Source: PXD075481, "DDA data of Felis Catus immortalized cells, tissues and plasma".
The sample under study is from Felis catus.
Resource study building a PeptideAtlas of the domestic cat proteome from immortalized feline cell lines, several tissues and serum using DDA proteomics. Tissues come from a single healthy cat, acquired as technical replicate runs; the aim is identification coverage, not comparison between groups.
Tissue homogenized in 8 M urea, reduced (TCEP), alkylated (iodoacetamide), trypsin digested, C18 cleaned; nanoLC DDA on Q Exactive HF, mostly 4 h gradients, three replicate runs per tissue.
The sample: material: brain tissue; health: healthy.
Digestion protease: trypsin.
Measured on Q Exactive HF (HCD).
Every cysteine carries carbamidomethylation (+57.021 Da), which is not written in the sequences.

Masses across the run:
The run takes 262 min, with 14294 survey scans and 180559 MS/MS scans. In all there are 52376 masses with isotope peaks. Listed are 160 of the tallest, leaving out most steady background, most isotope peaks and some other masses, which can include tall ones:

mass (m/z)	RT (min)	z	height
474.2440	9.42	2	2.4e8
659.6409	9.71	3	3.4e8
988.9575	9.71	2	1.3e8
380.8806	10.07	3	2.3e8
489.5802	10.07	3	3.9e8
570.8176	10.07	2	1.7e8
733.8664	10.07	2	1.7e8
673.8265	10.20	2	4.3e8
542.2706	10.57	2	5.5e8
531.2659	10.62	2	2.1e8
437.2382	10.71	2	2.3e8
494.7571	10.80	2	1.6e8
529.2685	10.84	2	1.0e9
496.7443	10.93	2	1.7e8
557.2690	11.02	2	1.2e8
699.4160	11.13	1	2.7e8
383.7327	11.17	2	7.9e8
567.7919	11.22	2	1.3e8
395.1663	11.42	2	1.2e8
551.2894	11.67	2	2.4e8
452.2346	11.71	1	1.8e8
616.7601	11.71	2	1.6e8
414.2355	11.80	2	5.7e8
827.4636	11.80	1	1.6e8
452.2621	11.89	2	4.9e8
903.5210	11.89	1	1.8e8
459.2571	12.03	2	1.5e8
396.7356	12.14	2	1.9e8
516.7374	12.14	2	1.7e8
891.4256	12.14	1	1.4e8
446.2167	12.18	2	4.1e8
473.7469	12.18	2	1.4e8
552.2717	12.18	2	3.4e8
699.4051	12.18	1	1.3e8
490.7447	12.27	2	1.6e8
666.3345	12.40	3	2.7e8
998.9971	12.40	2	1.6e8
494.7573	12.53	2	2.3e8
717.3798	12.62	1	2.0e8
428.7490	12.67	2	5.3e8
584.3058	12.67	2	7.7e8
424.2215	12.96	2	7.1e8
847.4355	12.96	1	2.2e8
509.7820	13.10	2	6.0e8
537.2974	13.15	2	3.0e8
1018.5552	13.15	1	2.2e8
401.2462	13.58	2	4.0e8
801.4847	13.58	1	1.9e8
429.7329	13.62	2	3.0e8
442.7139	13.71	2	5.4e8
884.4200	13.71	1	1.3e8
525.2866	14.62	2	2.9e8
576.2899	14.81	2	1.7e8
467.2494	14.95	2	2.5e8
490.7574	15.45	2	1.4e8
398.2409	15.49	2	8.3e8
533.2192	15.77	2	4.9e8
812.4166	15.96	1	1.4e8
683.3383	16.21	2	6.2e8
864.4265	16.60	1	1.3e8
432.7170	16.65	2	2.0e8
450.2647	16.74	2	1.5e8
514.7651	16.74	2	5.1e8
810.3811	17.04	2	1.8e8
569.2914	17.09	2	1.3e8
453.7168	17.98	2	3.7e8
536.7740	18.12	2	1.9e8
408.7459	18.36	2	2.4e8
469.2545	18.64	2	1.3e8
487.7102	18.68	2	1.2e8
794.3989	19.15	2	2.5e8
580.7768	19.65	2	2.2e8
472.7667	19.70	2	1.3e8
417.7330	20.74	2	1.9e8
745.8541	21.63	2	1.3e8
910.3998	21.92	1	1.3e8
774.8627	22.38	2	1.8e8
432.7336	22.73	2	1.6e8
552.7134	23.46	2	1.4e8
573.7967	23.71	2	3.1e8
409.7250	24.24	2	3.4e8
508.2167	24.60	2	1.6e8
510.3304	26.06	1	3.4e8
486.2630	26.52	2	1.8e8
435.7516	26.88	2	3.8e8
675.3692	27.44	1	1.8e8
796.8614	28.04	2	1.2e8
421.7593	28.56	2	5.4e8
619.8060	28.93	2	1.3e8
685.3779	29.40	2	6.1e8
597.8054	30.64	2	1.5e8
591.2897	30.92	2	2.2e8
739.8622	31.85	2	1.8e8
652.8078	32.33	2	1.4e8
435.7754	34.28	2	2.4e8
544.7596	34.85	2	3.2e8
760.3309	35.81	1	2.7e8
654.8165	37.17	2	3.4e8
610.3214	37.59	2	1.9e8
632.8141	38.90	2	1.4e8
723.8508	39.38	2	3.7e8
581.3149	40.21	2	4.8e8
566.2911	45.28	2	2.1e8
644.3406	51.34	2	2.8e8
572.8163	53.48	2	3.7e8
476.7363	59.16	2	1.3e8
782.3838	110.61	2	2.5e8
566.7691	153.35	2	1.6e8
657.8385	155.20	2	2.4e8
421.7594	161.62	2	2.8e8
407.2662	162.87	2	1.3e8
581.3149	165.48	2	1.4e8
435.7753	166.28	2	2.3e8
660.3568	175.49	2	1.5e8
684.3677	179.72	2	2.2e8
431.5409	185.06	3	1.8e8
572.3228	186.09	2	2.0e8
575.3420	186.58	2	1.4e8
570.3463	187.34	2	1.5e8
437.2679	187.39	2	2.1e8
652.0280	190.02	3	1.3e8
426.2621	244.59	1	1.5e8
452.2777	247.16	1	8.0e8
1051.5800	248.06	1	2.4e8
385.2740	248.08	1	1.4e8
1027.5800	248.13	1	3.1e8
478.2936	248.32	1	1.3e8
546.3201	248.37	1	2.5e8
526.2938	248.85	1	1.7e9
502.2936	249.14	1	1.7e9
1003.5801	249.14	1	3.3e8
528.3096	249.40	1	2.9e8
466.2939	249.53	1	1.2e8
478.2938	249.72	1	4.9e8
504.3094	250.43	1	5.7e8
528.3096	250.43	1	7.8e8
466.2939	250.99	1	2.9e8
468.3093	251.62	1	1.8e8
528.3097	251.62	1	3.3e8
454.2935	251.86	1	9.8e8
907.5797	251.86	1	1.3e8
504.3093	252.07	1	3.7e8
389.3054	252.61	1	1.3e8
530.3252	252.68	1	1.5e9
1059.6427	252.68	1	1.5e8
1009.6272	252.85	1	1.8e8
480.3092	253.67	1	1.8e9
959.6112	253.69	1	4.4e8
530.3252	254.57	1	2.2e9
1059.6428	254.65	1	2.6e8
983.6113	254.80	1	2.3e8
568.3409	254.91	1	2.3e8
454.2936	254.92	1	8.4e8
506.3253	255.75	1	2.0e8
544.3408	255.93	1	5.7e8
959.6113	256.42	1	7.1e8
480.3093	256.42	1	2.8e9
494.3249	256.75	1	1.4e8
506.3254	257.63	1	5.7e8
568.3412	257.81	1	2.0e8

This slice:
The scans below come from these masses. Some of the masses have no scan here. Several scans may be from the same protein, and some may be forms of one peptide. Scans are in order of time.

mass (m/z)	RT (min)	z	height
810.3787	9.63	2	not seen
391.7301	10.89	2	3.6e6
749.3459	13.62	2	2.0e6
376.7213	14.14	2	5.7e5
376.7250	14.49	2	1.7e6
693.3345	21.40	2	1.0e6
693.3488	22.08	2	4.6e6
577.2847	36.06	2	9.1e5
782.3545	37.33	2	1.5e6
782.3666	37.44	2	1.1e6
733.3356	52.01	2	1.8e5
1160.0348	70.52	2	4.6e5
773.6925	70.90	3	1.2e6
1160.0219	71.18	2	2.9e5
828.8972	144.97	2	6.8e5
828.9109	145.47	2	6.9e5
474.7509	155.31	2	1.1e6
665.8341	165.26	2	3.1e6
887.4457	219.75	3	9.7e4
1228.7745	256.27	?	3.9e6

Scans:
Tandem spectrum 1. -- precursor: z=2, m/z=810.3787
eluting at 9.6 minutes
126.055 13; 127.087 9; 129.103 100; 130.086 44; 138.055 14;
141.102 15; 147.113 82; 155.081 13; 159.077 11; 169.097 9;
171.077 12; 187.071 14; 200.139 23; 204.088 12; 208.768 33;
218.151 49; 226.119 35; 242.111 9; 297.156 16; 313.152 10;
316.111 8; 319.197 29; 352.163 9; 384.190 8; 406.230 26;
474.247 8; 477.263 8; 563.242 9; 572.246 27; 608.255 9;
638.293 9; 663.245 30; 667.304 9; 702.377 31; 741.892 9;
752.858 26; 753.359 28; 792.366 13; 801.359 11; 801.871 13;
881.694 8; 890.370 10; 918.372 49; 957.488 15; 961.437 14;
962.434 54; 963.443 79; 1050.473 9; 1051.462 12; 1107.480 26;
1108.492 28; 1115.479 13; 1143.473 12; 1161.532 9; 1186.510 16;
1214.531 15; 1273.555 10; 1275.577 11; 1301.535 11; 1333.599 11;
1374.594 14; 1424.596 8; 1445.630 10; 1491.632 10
Peak labels: {"y1-18": 129.103, "y1-17": 130.086, "y1": 147.113, "y2-18": 200.139, "y2": 218.151, "int PGA": 226.119, "int PGAA": 297.156, "int GTPG": 313.152, "y3": 319.197, "int PGAAS": 384.190, "y4": 406.230, "y5": 477.263, "b12-18^2+": 563.242, "b12^2+": 572.246, "b6": 663.245, "y8": 702.377, "y16^2+": 752.858, "y16^2+ M+1": 753.359, "precursor-18^2+": 801.359, "precursor-17^2+": 801.871, "b9": 918.372, "y11": 957.488, "b12": 1143.473, "b13": 1214.531, "a14": 1273.555, "b14": 1301.535}
Peptide: DSSCGRPGTPGAASTAK
How sure: confident

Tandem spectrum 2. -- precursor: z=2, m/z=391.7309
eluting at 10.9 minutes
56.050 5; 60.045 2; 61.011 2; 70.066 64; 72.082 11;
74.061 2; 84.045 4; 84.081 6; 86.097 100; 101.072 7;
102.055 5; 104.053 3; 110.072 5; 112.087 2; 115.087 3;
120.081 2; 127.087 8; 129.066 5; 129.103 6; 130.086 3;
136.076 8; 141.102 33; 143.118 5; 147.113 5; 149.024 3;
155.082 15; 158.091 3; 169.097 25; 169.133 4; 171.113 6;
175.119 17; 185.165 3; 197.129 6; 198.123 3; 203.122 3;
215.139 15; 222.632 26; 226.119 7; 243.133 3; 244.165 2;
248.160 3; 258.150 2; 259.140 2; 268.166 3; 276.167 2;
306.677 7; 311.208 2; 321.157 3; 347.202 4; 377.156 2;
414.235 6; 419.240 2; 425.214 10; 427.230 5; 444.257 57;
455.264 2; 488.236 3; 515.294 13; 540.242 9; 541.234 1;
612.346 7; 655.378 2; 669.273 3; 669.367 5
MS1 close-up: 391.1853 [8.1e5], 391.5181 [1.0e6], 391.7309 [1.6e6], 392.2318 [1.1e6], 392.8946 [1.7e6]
Peak labels: {"Imm-P": 70.066, "Imm-T": 74.061, "Imm-L/I": 86.097, "Imm-R-17": 112.087, "int GP-28": 127.087, "int PA-28": 141.102, "a2": 143.118, "int GP": 155.082, "y1-17": 158.091, "int PA": 169.097, "b2": 171.113, "y1": 175.119, "y4^2+": 222.632, "int GPA": 226.119, "y5^2+": 258.150, "y2-17": 259.140, "b3": 268.166, "y2": 276.167, "y6^2+": 306.677, "y3": 347.202, "y4-17": 427.230, "y4": 444.257, "y5": 515.294, "y6": 612.346, "y7": 669.367}
Peptide: LGPAPATR
How sure: confident

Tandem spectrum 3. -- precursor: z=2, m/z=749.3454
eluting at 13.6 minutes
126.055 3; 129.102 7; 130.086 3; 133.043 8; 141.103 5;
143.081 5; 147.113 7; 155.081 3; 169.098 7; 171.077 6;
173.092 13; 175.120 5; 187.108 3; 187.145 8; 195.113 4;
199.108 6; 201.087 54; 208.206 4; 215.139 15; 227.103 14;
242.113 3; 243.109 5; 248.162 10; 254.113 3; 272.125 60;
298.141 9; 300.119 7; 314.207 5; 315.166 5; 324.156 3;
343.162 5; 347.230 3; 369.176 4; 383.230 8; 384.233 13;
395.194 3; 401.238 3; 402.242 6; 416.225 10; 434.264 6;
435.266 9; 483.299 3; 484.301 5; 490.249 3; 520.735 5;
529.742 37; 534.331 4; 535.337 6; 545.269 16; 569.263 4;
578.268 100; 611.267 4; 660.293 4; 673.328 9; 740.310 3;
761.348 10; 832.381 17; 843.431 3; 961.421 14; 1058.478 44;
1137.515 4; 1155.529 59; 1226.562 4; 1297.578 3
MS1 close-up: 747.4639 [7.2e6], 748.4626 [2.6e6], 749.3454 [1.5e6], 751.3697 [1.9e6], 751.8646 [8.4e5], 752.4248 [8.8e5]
Peak labels: {"int AP-28": 141.103, "int AA": 143.081, "int GP": 155.081, "int AP": 169.098, "a2": 173.092, "y1": 175.120, "int PP": 195.113, "int PE-28": 199.108, "b2": 201.087, "int PE": 227.103, "int SGP": 242.113, "b3-18": 254.113, "b3": 272.125, "int PEA": 298.141, "a4": 315.166, "int PPE": 324.156, "b4": 343.162, "int EAAP": 369.176, "int APPE": 395.194, "y4": 416.225, "y10-18^2+": 520.735, "y10^2+": 529.742, "y5": 545.269, "y11-18^2+": 569.263, "y11^2+": 578.268, "int PPEATD": 611.267, "y6": 660.293, "y7": 761.348, "y8": 832.381, "y9": 961.421, "y10": 1058.478, "y11-18": 1137.515, "y11": 1155.529, "y12": 1226.562}
Peptide: AEAAPPEATDESGPR
How sure: confident

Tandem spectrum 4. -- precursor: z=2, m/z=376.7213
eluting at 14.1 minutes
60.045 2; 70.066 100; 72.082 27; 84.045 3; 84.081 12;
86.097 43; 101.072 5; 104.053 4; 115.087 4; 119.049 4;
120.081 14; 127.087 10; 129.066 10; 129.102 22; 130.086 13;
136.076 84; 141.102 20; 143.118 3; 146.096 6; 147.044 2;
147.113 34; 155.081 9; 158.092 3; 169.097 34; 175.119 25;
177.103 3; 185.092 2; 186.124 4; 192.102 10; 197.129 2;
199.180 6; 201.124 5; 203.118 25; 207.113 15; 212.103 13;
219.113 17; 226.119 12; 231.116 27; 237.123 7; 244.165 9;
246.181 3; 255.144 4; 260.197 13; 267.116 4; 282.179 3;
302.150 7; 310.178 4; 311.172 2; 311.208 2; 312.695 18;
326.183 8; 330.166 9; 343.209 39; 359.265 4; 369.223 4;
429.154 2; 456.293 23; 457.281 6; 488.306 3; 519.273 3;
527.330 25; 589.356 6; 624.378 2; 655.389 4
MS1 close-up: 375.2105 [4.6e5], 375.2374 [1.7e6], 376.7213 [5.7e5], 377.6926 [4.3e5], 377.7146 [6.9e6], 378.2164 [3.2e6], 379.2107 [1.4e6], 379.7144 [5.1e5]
Peak labels: {"Imm-P": 70.066, "Imm-L/I": 86.097, "a2": 101.072, "b2": 129.066, "y1-17": 158.092, "y1": 175.119, "b3": 226.119, "int PAL": 282.179, "y6^2+": 312.695, "y3-17": 326.183, "y3": 343.209, "y4": 456.293, "y5": 527.330, "y6": 624.378}
Peptide: AGPALPAR
How sure: probable

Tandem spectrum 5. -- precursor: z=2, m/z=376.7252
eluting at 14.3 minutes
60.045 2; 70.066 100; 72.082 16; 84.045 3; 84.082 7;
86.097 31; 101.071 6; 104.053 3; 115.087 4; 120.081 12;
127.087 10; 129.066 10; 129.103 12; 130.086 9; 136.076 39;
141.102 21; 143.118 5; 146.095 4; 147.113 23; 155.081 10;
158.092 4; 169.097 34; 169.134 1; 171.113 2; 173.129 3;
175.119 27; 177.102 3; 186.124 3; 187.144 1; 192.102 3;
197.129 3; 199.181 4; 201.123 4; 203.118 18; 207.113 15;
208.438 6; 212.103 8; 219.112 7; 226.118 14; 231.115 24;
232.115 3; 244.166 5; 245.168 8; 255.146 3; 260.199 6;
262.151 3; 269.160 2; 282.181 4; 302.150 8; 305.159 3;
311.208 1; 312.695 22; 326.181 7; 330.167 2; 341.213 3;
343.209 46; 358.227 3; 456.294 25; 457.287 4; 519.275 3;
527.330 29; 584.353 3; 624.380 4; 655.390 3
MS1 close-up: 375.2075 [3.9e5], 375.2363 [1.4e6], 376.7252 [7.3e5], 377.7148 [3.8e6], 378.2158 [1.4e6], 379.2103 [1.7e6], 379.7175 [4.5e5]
The same precursor as scan 4 and at about the same time. Shared peaks include scan 4's b2, b3, y1, y3, y4, y5, y6 and y6^2+.
Peak labels: {"Imm-P": 70.066, "Imm-L/I": 86.097, "a2": 101.071, "int GP-28": 127.087, "b2": 129.066, "int PA-28": 141.102, "int GP": 155.081, "y1-17": 158.092, "int PA": 169.097, "y1": 175.119, "b3": 226.118, "int PAL": 282.181, "y6^2+": 312.695, "y3-17": 326.181, "y3": 343.209, "y4": 456.294, "y5": 527.330, "y6": 624.380}
Peptide: AGPALPAR
How sure: confident

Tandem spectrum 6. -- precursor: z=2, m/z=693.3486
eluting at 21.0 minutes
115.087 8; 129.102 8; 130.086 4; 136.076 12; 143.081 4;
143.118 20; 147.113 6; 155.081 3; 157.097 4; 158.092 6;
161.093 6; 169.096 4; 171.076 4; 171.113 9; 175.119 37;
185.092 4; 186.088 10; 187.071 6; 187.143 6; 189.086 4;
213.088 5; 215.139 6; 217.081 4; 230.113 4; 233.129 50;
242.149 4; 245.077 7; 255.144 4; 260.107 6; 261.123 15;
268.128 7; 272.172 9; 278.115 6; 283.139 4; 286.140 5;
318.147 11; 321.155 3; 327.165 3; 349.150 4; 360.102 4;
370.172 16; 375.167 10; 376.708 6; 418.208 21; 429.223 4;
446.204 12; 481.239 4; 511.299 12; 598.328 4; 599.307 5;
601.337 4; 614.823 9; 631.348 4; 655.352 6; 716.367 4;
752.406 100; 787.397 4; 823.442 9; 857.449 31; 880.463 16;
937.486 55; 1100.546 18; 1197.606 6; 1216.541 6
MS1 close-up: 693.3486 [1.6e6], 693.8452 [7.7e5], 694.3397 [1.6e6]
Peak labels: {"int AA-28": 115.087, "Imm-Y": 136.076, "int AA": 143.081, "int PG": 155.081, "int SP-28": 157.097, "y1-17": 158.092, "a2": 161.093, "int AP": 169.096, "b2-18": 171.076, "y1": 175.119, "int SP": 185.092, "int GGA": 186.088, "b2": 189.086, "int PY-28": 233.129, "y2-17": 255.144, "int PY": 261.123, "b3-18": 268.128, "y2": 272.172, "int YGG": 278.115, "int GGAP": 283.139, "b3": 286.140, "int PYG": 318.147, "int SPAA": 327.165, "int YGGA": 349.150, "int PYGG": 375.167, "y8^2+": 376.708, "int PYGGA": 446.204, "int PGSPAA": 481.239, "y5": 511.299, "y6": 598.328, "y13^2+": 599.307, "y7": 655.352, "y8": 752.406, "y9": 823.442, "y10": 880.463, "y11": 937.486, "y12": 1100.546, "y13": 1197.606}
Peptide: TSPYGGAPGSPAAPR
How sure: confident

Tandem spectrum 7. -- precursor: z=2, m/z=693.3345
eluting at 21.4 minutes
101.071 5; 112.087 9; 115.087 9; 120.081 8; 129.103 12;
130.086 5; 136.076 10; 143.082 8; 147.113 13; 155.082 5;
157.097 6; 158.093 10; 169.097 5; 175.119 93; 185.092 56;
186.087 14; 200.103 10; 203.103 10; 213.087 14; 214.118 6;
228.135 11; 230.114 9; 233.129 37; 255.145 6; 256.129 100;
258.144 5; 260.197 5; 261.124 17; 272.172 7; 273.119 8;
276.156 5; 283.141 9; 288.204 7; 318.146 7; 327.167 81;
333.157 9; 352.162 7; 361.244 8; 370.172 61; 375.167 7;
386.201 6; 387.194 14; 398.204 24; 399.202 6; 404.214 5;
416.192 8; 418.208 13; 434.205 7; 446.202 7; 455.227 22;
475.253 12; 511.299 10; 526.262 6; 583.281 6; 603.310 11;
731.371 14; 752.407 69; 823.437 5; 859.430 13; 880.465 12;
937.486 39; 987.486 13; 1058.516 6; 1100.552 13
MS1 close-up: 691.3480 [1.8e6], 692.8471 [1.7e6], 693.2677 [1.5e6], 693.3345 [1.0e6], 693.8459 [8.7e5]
The same precursor as scan 6 and at about the same time. Recurring here: that scan's y1, y2, y5, y8, y9, y10, y11 and y12.
Peak labels: {"Imm-R-17": 112.087, "Imm-Y": 136.076, "y1-17": 158.093, "y1": 175.119, "int GGA": 186.087, "y2-17": 255.145, "int SPA": 256.129, "a3": 258.144, "y2": 272.172, "int GGAP": 283.141, "int PYG": 318.146, "int SPAA": 327.167, "int PYGG": 375.167, "int PYGGA": 446.202, "y5": 511.299, "y8": 752.407, "y9": 823.437, "y10": 880.465, "y11": 937.486, "y12": 1100.552}
Peptide: TSPYGGAPGSPAAPR
How sure: probable

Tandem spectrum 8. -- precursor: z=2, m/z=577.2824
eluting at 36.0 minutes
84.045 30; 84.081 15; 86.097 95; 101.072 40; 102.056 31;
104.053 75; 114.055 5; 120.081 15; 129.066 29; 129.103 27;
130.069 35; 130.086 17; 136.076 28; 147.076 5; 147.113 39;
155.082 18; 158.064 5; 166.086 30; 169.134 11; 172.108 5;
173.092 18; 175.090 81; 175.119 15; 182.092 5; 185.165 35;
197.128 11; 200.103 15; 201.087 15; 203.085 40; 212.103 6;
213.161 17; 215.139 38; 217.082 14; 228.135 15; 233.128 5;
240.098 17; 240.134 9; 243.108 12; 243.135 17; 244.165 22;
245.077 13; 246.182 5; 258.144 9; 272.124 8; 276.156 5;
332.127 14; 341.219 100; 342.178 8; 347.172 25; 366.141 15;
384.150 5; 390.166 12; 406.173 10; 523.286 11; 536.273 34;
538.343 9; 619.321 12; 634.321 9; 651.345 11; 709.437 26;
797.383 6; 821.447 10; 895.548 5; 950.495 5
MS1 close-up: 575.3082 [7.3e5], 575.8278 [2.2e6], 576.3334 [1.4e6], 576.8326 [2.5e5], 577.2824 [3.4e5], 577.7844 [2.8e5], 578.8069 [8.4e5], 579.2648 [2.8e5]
Peak labels: {"Imm-E-18": 84.045, "Imm-K-17": 84.081, "Imm-L/I": 86.097, "Imm-E": 102.056, "Imm-F": 120.081, "y1-18": 129.103, "y1-17": 130.086, "Imm-Y": 136.076, "y1": 147.113, "a2": 215.139, "b2": 243.135, "y2-18": 258.144, "y2": 276.156, "y5^2+": 342.178, "int PYE": 390.166, "y4": 536.273, "y7": 797.383}
Peptide: LENGGFPYEK
How sure: probable
Likely also present: MAEAVQNYVK/2 at m/z 576.79, with b2 203.085, y2 246.182, b3 332.127, y4 523.286, y5 651.345, y7 821.447, y8 950.495

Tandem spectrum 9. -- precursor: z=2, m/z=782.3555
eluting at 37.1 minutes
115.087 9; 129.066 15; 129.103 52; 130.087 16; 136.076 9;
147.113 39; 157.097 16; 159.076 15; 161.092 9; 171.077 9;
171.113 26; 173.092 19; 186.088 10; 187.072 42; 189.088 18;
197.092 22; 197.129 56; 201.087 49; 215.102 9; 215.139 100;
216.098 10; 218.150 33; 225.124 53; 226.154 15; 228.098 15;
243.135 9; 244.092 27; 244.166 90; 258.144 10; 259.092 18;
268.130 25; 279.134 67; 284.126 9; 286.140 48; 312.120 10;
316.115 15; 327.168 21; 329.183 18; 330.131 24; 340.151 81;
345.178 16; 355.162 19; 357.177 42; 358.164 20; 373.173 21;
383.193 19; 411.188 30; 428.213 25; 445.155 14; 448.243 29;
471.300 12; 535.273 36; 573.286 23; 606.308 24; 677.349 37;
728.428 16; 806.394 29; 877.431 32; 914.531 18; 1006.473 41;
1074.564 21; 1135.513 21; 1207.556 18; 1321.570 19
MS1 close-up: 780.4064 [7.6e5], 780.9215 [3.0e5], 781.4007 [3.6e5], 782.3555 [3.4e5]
Peak labels: {"y1-18": 129.103, "y1-17": 130.087, "y1": 147.113, "a2": 215.139, "y2": 218.150, "b2-18": 225.124, "b2": 243.135, "int AEE-18": 312.120, "int DAE": 316.115, "y3-18": 329.183, "int AEE": 330.131, "b3-18": 340.151, "b3": 358.164, "b4-18": 411.188, "int DAEE": 445.155, "y4": 448.243, "y5": 535.273, "y6": 606.308, "y7": 677.349, "y8": 806.394, "y9": 877.431, "y10": 1006.473, "y11": 1135.513, "y13": 1321.570}
Peptide: ELDAEEAEAASTEAK
How sure: confident

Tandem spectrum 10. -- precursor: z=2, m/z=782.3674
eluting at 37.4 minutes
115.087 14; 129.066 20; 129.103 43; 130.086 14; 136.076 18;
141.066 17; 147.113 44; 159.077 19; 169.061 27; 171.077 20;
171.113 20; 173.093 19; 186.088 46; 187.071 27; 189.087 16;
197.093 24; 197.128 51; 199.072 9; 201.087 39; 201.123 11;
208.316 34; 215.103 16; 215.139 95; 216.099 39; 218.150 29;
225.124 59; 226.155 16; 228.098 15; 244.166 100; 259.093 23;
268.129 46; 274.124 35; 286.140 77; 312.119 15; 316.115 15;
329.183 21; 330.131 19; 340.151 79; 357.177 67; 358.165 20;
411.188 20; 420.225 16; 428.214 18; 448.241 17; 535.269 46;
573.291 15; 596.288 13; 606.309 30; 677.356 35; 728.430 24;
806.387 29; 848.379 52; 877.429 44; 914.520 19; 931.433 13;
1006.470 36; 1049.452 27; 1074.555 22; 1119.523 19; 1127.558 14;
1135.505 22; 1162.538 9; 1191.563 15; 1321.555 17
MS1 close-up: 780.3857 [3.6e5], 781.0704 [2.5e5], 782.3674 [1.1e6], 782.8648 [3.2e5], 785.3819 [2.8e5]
The same precursor as scan 9 and at about the same time. The peaks in common include scan 9's y5, y6, y7, y8, y9, y10, y11 and y13.
Peak labels: {"y1-18": 129.103, "y1-17": 130.086, "y1": 147.113, "y2-17": 201.123, "a2": 215.139, "y2": 218.150, "b2-18": 225.124, "int AEE-18": 312.119, "int DAE": 316.115, "y3-18": 329.183, "int AEE": 330.131, "b3-18": 340.151, "b3": 358.165, "b4-18": 411.188, "y4": 448.241, "y5": 535.269, "y6": 606.309, "y7": 677.356, "y8": 806.387, "y9": 877.429, "y10": 1006.470, "y11": 1135.505, "y13": 1321.555}
Peptide: ELDAEEAEAASTEAK
How sure: probable

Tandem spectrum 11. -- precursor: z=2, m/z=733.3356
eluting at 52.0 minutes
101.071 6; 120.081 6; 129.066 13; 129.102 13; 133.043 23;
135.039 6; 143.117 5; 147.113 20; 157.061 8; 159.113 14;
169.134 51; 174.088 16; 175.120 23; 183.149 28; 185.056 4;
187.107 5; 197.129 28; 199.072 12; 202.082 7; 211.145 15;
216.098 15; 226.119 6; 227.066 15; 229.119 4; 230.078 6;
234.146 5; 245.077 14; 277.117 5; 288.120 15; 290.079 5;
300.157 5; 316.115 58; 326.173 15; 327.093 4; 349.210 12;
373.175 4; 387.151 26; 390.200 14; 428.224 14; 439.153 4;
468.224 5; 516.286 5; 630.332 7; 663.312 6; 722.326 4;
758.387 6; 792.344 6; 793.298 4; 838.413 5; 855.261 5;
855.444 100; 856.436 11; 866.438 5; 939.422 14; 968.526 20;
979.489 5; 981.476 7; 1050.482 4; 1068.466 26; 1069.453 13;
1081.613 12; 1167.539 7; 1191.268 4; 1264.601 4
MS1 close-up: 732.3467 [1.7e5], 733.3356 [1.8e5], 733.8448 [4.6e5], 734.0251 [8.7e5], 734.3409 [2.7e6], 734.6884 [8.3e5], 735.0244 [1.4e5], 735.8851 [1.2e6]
Peak labels: {"Imm-F": 120.081, "y1-18": 129.102, "Imm-C(cam)": 133.043, "y1": 147.113, "a2": 174.088, "b2-17": 185.056, "b2": 202.082, "y3-17": 373.175, "y3": 390.200, "y5": 663.312, "y6": 792.344, "y7": 939.422, "y8": 1068.466, "y9": 1167.539, "y10": 1264.601}
Peptide: NSPVEFECINEK
How sure: confident

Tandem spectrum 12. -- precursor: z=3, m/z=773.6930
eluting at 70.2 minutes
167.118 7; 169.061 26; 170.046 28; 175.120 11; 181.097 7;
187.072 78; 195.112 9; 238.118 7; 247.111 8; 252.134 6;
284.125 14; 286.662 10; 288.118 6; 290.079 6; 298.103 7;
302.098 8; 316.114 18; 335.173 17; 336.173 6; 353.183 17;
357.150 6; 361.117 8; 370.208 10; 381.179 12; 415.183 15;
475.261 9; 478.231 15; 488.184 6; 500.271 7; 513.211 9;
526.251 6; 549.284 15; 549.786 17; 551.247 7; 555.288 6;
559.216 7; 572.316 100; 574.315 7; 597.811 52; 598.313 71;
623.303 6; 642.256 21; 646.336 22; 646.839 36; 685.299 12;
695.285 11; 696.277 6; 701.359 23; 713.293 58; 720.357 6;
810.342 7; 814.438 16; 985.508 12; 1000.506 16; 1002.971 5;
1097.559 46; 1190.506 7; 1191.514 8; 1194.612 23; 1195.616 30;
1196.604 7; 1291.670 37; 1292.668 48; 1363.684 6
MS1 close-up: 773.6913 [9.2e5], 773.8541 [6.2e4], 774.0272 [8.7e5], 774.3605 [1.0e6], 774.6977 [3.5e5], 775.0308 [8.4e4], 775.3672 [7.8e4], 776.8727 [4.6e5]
Peak labels: {"int PP-28": 167.118, "b2-18": 169.061, "y1": 175.120, "b2": 187.072, "int PP": 195.112, "int PGP": 252.134, "int GEP": 284.125, "y6^2+": 286.662, "a3": 288.118, "int CE": 290.079, "b3-18": 298.103, "b3": 316.114, "int PGPT": 353.183, "int CEA": 361.117, "int EPGP": 381.179, "y5": 475.261, "int PPPGE": 478.231, "int PTCE": 488.184, "int PGPTC": 513.211, "int PGEIE": 526.251, "y11^2+": 549.284, "y11^2+ M+1": 549.786, "y6-17": 555.288, "int PTCEA": 559.216, "y6": 572.316, "y12^2+": 597.811, "y12^2+ M+1": 598.313, "int PPGEIE": 623.303, "int PGPTCE": 642.256, "y13^2+": 646.336, "y7": 701.359, "y8": 814.438, "y10": 1000.506, "y11": 1097.559, "y12": 1194.612, "y12 M+1": 1195.616, "y13": 1291.670, "y13 M+1": 1292.668}
Peptide: (ac)-SGEPGPTCEAPPPGEIEPGSGVR
How sure: confident

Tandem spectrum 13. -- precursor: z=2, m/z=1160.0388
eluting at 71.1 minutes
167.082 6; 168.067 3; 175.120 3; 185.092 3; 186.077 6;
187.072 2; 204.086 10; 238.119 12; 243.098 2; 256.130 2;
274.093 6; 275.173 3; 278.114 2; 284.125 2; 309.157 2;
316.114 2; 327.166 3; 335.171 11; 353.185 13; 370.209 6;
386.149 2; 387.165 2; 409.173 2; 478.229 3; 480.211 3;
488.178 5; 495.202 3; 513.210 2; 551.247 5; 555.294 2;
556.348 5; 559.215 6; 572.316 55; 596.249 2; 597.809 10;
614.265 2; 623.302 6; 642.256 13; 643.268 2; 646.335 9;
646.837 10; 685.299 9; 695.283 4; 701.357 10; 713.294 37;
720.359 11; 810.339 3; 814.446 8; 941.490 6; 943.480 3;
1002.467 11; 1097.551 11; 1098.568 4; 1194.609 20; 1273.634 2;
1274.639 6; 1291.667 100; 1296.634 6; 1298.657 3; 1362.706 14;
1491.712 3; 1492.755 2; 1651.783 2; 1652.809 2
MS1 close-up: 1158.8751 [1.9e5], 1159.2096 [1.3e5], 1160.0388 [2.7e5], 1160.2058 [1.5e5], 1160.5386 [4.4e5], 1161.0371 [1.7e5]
Same neutral mass as scan 12, in a different charge state. Recurring here: that scan's y6, y7, y8, y11, y12, y12^2+, y13 and y13^2+.
Peak labels: {"y1": 175.120, "b2": 187.072, "int GPT-18": 238.119, "int GPT": 256.130, "int GEP": 284.125, "b3": 316.114, "int PPPGE": 478.229, "int PTCE": 488.178, "int PGPTC": 513.210, "y6-17": 555.294, "int PTCEA": 559.215, "y6": 572.316, "y12^2+": 597.809, "int PPGEIE": 623.302, "int PGPTCE": 642.256, "y13^2+": 646.335, "y13^2+ M+1": 646.837, "y7": 701.357, "y8": 814.446, "y9": 943.480, "y20^2+": 1002.467, "y11": 1097.551, "y12": 1194.609, "y13-18": 1273.634, "y13-17": 1274.639, "y13": 1291.667, "y14": 1362.706, "y16": 1651.783}
Peptide: (ac)-SGEPGPTCEAPPPGEIEPGSGVR
How sure: confident

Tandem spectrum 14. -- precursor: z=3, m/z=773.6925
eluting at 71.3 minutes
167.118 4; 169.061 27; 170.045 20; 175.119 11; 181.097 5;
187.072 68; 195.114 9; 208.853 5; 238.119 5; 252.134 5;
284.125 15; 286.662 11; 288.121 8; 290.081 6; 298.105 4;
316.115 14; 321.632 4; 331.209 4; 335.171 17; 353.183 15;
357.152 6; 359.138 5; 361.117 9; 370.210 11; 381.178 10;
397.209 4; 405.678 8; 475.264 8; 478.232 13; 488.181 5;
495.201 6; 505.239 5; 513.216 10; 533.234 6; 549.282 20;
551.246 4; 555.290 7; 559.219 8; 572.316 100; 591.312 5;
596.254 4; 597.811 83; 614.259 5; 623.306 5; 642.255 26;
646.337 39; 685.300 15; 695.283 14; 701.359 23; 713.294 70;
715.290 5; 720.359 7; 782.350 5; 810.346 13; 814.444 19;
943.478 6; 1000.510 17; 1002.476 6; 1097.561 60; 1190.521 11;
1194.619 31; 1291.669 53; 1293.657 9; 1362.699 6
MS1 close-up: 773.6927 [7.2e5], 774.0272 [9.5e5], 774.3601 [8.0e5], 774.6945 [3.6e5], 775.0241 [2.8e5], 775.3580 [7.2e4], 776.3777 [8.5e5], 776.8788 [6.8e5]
The same precursor as scan 12. Recurring here: that scan's y8, y10, y11, y11^2+, y12, y12^2+, y13 and y13^2+.
Peak labels: {"int PP-28": 167.118, "b2-18": 169.061, "y1": 175.119, "b2": 187.072, "int PP": 195.114, "int PGP": 252.134, "int GEP": 284.125, "y6^2+": 286.662, "a3": 288.121, "int CE": 290.081, "b3-18": 298.105, "b3": 316.115, "y3": 331.209, "int PGPT": 353.183, "int PTC": 359.138, "int CEA": 361.117, "int EPGP": 381.178, "int PGEI": 397.209, "y5": 475.264, "int PPPGE": 478.232, "int PTCE": 488.181, "int PGPTC": 513.216, "y11^2+": 549.282, "y6-17": 555.290, "int PTCEA": 559.219, "y6": 572.316, "int PPPGEI": 591.312, "y12^2+": 597.811, "int PPGEIE": 623.306, "int PGPTCE": 642.255, "y13^2+": 646.337, "y7": 701.359, "y8": 814.444, "y9": 943.478, "y10": 1000.510, "y20^2+": 1002.476, "y11": 1097.561, "y12": 1194.619, "y13": 1291.669, "y14": 1362.699}
Peptide: (ac)-SGEPGPTCEAPPPGEIEPGSGVR
How sure: confident

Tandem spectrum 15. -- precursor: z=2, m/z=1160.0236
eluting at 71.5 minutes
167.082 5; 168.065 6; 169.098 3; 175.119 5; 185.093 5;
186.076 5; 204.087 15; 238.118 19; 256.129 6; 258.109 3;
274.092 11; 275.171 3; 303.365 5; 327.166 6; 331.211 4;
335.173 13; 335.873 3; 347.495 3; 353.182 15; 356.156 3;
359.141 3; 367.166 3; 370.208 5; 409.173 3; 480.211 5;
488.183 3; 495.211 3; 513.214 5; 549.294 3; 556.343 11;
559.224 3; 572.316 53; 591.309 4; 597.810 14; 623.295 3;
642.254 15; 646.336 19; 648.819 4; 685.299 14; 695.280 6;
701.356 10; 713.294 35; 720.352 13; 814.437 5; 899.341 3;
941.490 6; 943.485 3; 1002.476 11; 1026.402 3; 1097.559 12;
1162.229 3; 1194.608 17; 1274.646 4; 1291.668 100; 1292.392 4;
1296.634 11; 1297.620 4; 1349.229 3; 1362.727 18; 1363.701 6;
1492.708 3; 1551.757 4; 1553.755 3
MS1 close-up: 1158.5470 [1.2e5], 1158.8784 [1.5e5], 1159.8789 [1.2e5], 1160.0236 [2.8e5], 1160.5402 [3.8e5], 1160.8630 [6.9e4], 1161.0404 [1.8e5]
Same neutral mass as scan 14, at another charge and at about the same time. Shared peaks include scan 14's y8, y9, y11, y12, y12^2+, y13, y13^2+ and y20^2+.
Peak labels: {"int AP": 169.098, "y1": 175.119, "int GPT-18": 238.118, "int GPT": 256.129, "y3": 331.211, "int PGPT": 353.182, "int PTC": 359.141, "int PTCE": 488.183, "int PGPTC": 513.214, "y6": 572.316, "y12^2+": 597.810, "int PGPTCE": 642.254, "y13^2+": 646.336, "y7": 701.356, "y8": 814.437, "y9": 943.485, "y20^2+": 1002.476, "y11": 1097.559, "y12": 1194.608, "y13-17": 1274.646, "y13": 1291.668}
Peptide: (ac)-SGEPGPTCEAPPPGEIEPGSGVR
How sure: confident

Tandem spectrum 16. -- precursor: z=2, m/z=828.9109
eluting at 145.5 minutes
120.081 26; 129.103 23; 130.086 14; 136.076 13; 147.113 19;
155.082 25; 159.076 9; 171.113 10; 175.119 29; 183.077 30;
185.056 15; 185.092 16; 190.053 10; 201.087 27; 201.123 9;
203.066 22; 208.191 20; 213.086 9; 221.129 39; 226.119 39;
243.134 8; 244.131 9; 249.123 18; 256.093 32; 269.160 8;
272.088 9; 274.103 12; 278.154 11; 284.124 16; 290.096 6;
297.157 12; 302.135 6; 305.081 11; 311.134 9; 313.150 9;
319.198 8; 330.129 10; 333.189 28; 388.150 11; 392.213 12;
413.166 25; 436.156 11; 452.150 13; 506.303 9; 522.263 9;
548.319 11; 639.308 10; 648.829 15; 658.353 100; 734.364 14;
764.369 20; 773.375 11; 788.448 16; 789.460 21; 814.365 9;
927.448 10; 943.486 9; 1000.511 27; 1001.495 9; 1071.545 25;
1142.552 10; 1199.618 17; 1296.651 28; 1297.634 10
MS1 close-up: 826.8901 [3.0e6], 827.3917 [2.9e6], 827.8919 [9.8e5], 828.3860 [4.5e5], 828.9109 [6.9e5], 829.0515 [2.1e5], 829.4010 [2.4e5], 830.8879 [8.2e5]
Peak labels: {"y1": 175.119, "b2-18": 185.056, "b2": 203.066, "int PGA": 226.119, "b3-18": 256.093, "b3": 274.103, "int PGAA": 297.157, "int ASPG": 313.150, "y3": 333.189, "y14^2+": 648.829, "y6": 658.353, "y7": 773.375, "y9": 943.486, "y10": 1000.511, "y11": 1071.545, "y13": 1199.618, "y14": 1296.651}
Peptide: DSASPGAAGGLDPLDSAR
How sure: probable

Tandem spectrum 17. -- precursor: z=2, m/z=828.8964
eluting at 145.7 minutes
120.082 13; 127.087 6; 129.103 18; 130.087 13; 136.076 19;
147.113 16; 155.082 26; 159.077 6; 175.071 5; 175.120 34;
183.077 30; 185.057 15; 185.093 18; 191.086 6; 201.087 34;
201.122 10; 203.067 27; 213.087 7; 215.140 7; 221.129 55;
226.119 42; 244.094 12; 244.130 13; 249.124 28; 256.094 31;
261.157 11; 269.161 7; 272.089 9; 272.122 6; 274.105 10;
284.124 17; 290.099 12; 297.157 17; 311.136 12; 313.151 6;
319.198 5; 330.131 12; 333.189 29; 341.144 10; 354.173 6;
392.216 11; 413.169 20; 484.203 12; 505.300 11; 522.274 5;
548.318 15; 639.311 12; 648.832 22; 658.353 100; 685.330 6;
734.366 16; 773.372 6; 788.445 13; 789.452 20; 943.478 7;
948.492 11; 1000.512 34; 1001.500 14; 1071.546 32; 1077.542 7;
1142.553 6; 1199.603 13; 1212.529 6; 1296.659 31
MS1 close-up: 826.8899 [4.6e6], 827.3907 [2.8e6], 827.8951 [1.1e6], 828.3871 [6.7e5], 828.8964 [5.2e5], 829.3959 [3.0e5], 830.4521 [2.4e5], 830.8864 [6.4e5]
Same precursor as scan 16 and at about the same time. Recurring here: that scan's y3, y6, y9, y10, y11, y13, y14 and y14^2+.
Peak labels: {"a2": 175.071, "y1": 175.120, "b2-18": 185.057, "b2": 203.067, "int PGA": 226.119, "b3-18": 256.094, "b3": 274.105, "int PGAA": 297.157, "int ASPG": 313.151, "y3": 333.189, "y14^2+": 648.832, "y6": 658.353, "y9": 943.478, "y10": 1000.512, "y11": 1071.546, "y13": 1199.603, "y14": 1296.659}
Peptide: DSASPGAAGGLDPLDSAR
How sure: confident

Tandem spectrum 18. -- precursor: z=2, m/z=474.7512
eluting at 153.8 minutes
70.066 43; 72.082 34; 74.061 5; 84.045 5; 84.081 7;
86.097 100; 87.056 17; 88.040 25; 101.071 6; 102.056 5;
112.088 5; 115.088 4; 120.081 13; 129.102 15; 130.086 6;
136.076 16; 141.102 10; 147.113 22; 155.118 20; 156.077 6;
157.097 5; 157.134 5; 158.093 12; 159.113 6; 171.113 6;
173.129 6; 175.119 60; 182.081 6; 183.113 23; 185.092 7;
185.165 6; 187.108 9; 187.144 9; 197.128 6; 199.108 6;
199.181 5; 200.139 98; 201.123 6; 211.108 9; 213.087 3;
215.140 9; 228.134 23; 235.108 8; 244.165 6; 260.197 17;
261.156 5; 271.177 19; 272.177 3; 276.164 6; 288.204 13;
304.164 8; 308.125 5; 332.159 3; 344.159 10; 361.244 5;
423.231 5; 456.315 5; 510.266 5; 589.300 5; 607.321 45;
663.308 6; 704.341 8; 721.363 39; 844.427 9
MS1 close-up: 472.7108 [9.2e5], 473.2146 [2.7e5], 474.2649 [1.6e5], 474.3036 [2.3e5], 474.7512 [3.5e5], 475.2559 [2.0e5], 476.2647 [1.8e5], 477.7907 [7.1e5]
Peak labels: {"Imm-P": 70.066, "Imm-T": 74.061, "Imm-L/I": 86.097, "a1": 87.056, "Imm-R-17": 112.088, "Imm-F": 120.081, "int PS-28": 157.097, "y1-17": 158.093, "y1": 175.119, "int PS": 185.092, "a2": 200.139, "b2-17": 211.108, "b2": 228.134, "int SF": 235.108, "y2": 276.164, "y5^2+": 304.164, "int PSF": 332.159, "y3": 423.231, "y4": 510.266, "y5": 607.321, "y6-17": 704.341, "y6": 721.363}
Peptide: NINPSFTR
How sure: confident

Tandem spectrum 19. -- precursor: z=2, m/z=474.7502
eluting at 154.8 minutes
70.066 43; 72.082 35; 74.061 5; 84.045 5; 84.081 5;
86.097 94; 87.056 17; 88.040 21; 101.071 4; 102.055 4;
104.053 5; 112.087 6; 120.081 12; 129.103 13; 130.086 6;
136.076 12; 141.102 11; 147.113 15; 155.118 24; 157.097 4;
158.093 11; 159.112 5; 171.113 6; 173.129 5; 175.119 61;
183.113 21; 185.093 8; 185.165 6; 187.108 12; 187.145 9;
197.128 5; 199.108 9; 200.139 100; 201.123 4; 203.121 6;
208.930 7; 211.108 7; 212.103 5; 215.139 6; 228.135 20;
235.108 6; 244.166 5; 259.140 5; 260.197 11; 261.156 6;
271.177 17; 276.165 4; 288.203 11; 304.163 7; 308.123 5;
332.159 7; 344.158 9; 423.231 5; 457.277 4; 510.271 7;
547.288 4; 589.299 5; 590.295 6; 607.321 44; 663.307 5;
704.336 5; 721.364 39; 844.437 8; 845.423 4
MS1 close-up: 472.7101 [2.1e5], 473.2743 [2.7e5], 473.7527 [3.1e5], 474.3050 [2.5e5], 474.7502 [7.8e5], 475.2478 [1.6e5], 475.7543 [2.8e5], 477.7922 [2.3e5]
Same precursor as scan 18. Shared peaks include scan 18's b2, y1, y2, y3, y4, y5, y5^2+ and y6.
Peak labels: {"Imm-P": 70.066, "Imm-T": 74.061, "Imm-L/I": 86.097, "a1": 87.056, "Imm-R-17": 112.087, "Imm-F": 120.081, "int PS-28": 157.097, "y1-17": 158.093, "y1": 175.119, "int PS": 185.093, "a2": 200.139, "b2-17": 211.108, "int NP": 212.103, "b2": 228.135, "int SF": 235.108, "y2-17": 259.140, "y2": 276.165, "y5^2+": 304.163, "int PSF": 332.159, "y3": 423.231, "y4": 510.271, "y5-17": 590.295, "y5": 607.321, "y6-17": 704.336, "y6": 721.364}
Peptide: NINPSFTR
How sure: confident

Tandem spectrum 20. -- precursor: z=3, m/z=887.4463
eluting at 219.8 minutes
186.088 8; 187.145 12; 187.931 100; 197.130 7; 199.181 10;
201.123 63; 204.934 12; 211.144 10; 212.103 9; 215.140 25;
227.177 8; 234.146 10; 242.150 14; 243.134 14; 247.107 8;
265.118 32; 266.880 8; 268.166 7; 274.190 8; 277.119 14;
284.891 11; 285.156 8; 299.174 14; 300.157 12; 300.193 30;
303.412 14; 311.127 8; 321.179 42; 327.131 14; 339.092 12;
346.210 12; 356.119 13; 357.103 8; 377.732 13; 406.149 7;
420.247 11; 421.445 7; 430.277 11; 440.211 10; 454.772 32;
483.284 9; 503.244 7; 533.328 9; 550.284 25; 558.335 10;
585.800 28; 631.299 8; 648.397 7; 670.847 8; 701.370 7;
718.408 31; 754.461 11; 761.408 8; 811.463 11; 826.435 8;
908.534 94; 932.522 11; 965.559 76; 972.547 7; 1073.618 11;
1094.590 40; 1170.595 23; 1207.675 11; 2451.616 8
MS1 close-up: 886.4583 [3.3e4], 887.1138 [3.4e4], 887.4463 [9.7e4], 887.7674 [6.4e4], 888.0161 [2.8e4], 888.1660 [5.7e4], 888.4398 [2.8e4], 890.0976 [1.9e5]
Peak labels: {"b2": 201.123, "y2": 234.146, "b3": 300.193, "y3": 321.179, "y4": 420.247, "y5": 533.328, "y7-17": 701.370, "y7": 718.408}
Peptide: TVVLSDDDFLGEFECTLGQIVSSK as its M+1 isotope
How sure: probable

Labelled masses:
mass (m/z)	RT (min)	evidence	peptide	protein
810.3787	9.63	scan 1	DSSCGRPGTPGAASTAK	HCN2
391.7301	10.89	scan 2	LGPAPATR	HCN2
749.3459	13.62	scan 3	AEAAPPEATDESGPR	HCN2
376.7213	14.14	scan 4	AGPALPAR	HCN2
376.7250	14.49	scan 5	AGPALPAR	HCN2
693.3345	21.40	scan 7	TSPYGGAPGSPAAPR	HCN2
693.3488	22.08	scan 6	TSPYGGAPGSPAAPR	HCN2
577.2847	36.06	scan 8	LENGGFPYEK	MIEN1
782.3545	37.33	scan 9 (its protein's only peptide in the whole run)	ELDAEEAEAASTEAK	ST3GAL4 (rests on one peptide)
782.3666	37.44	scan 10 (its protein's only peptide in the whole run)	ELDAEEAEAASTEAK	ST3GAL4 (rests on one peptide)
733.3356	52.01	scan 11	NSPVEFECINEK	CPNE3
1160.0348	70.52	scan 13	(ac)-SGEPGPTCEAPPPGEIEPGSGVR	MIEN1
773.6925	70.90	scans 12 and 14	(ac)-SGEPGPTCEAPPPGEIEPGSGVR	MIEN1
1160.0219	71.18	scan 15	(ac)-SGEPGPTCEAPPPGEIEPGSGVR	MIEN1
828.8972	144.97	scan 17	DSASPGAAGGLDPLDSAR	HCN2
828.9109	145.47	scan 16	DSASPGAAGGLDPLDSAR	HCN2
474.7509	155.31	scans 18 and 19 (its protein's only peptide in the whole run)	NINPSFTR	MT-ND4 (rests on one peptide)
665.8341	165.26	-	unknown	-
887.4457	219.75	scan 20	TVVLSDDDFLGEFECTLGQIVSSK as its M+1 isotope	CPNE3
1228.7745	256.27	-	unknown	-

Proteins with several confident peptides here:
- Scans 1, 2, 3, 4, 5, 6, 7, 16 and 17: 6 peptides of Cyclic nucleotide-binding domain-containing protein (HCN2, A0ABI8AF17). These scans cover residues 58-72, 79-95, 793-815, 854-861 and 871-888 of its 895 residues.
- Scans 8, 12, 13, 14 and 15: 2 peptides of Migration and invasion enhancer 1 (MIEN1, A0ABI7Z7D0). These scans cover residues 2-24 and 78-87 of its 185 residues.
- Scans 11 and 20: 2 peptides of C2 domain-containing protein (CPNE3, A0ABI7XRD3). These scans cover residues 86-109 and 242-253 of its 533 residues.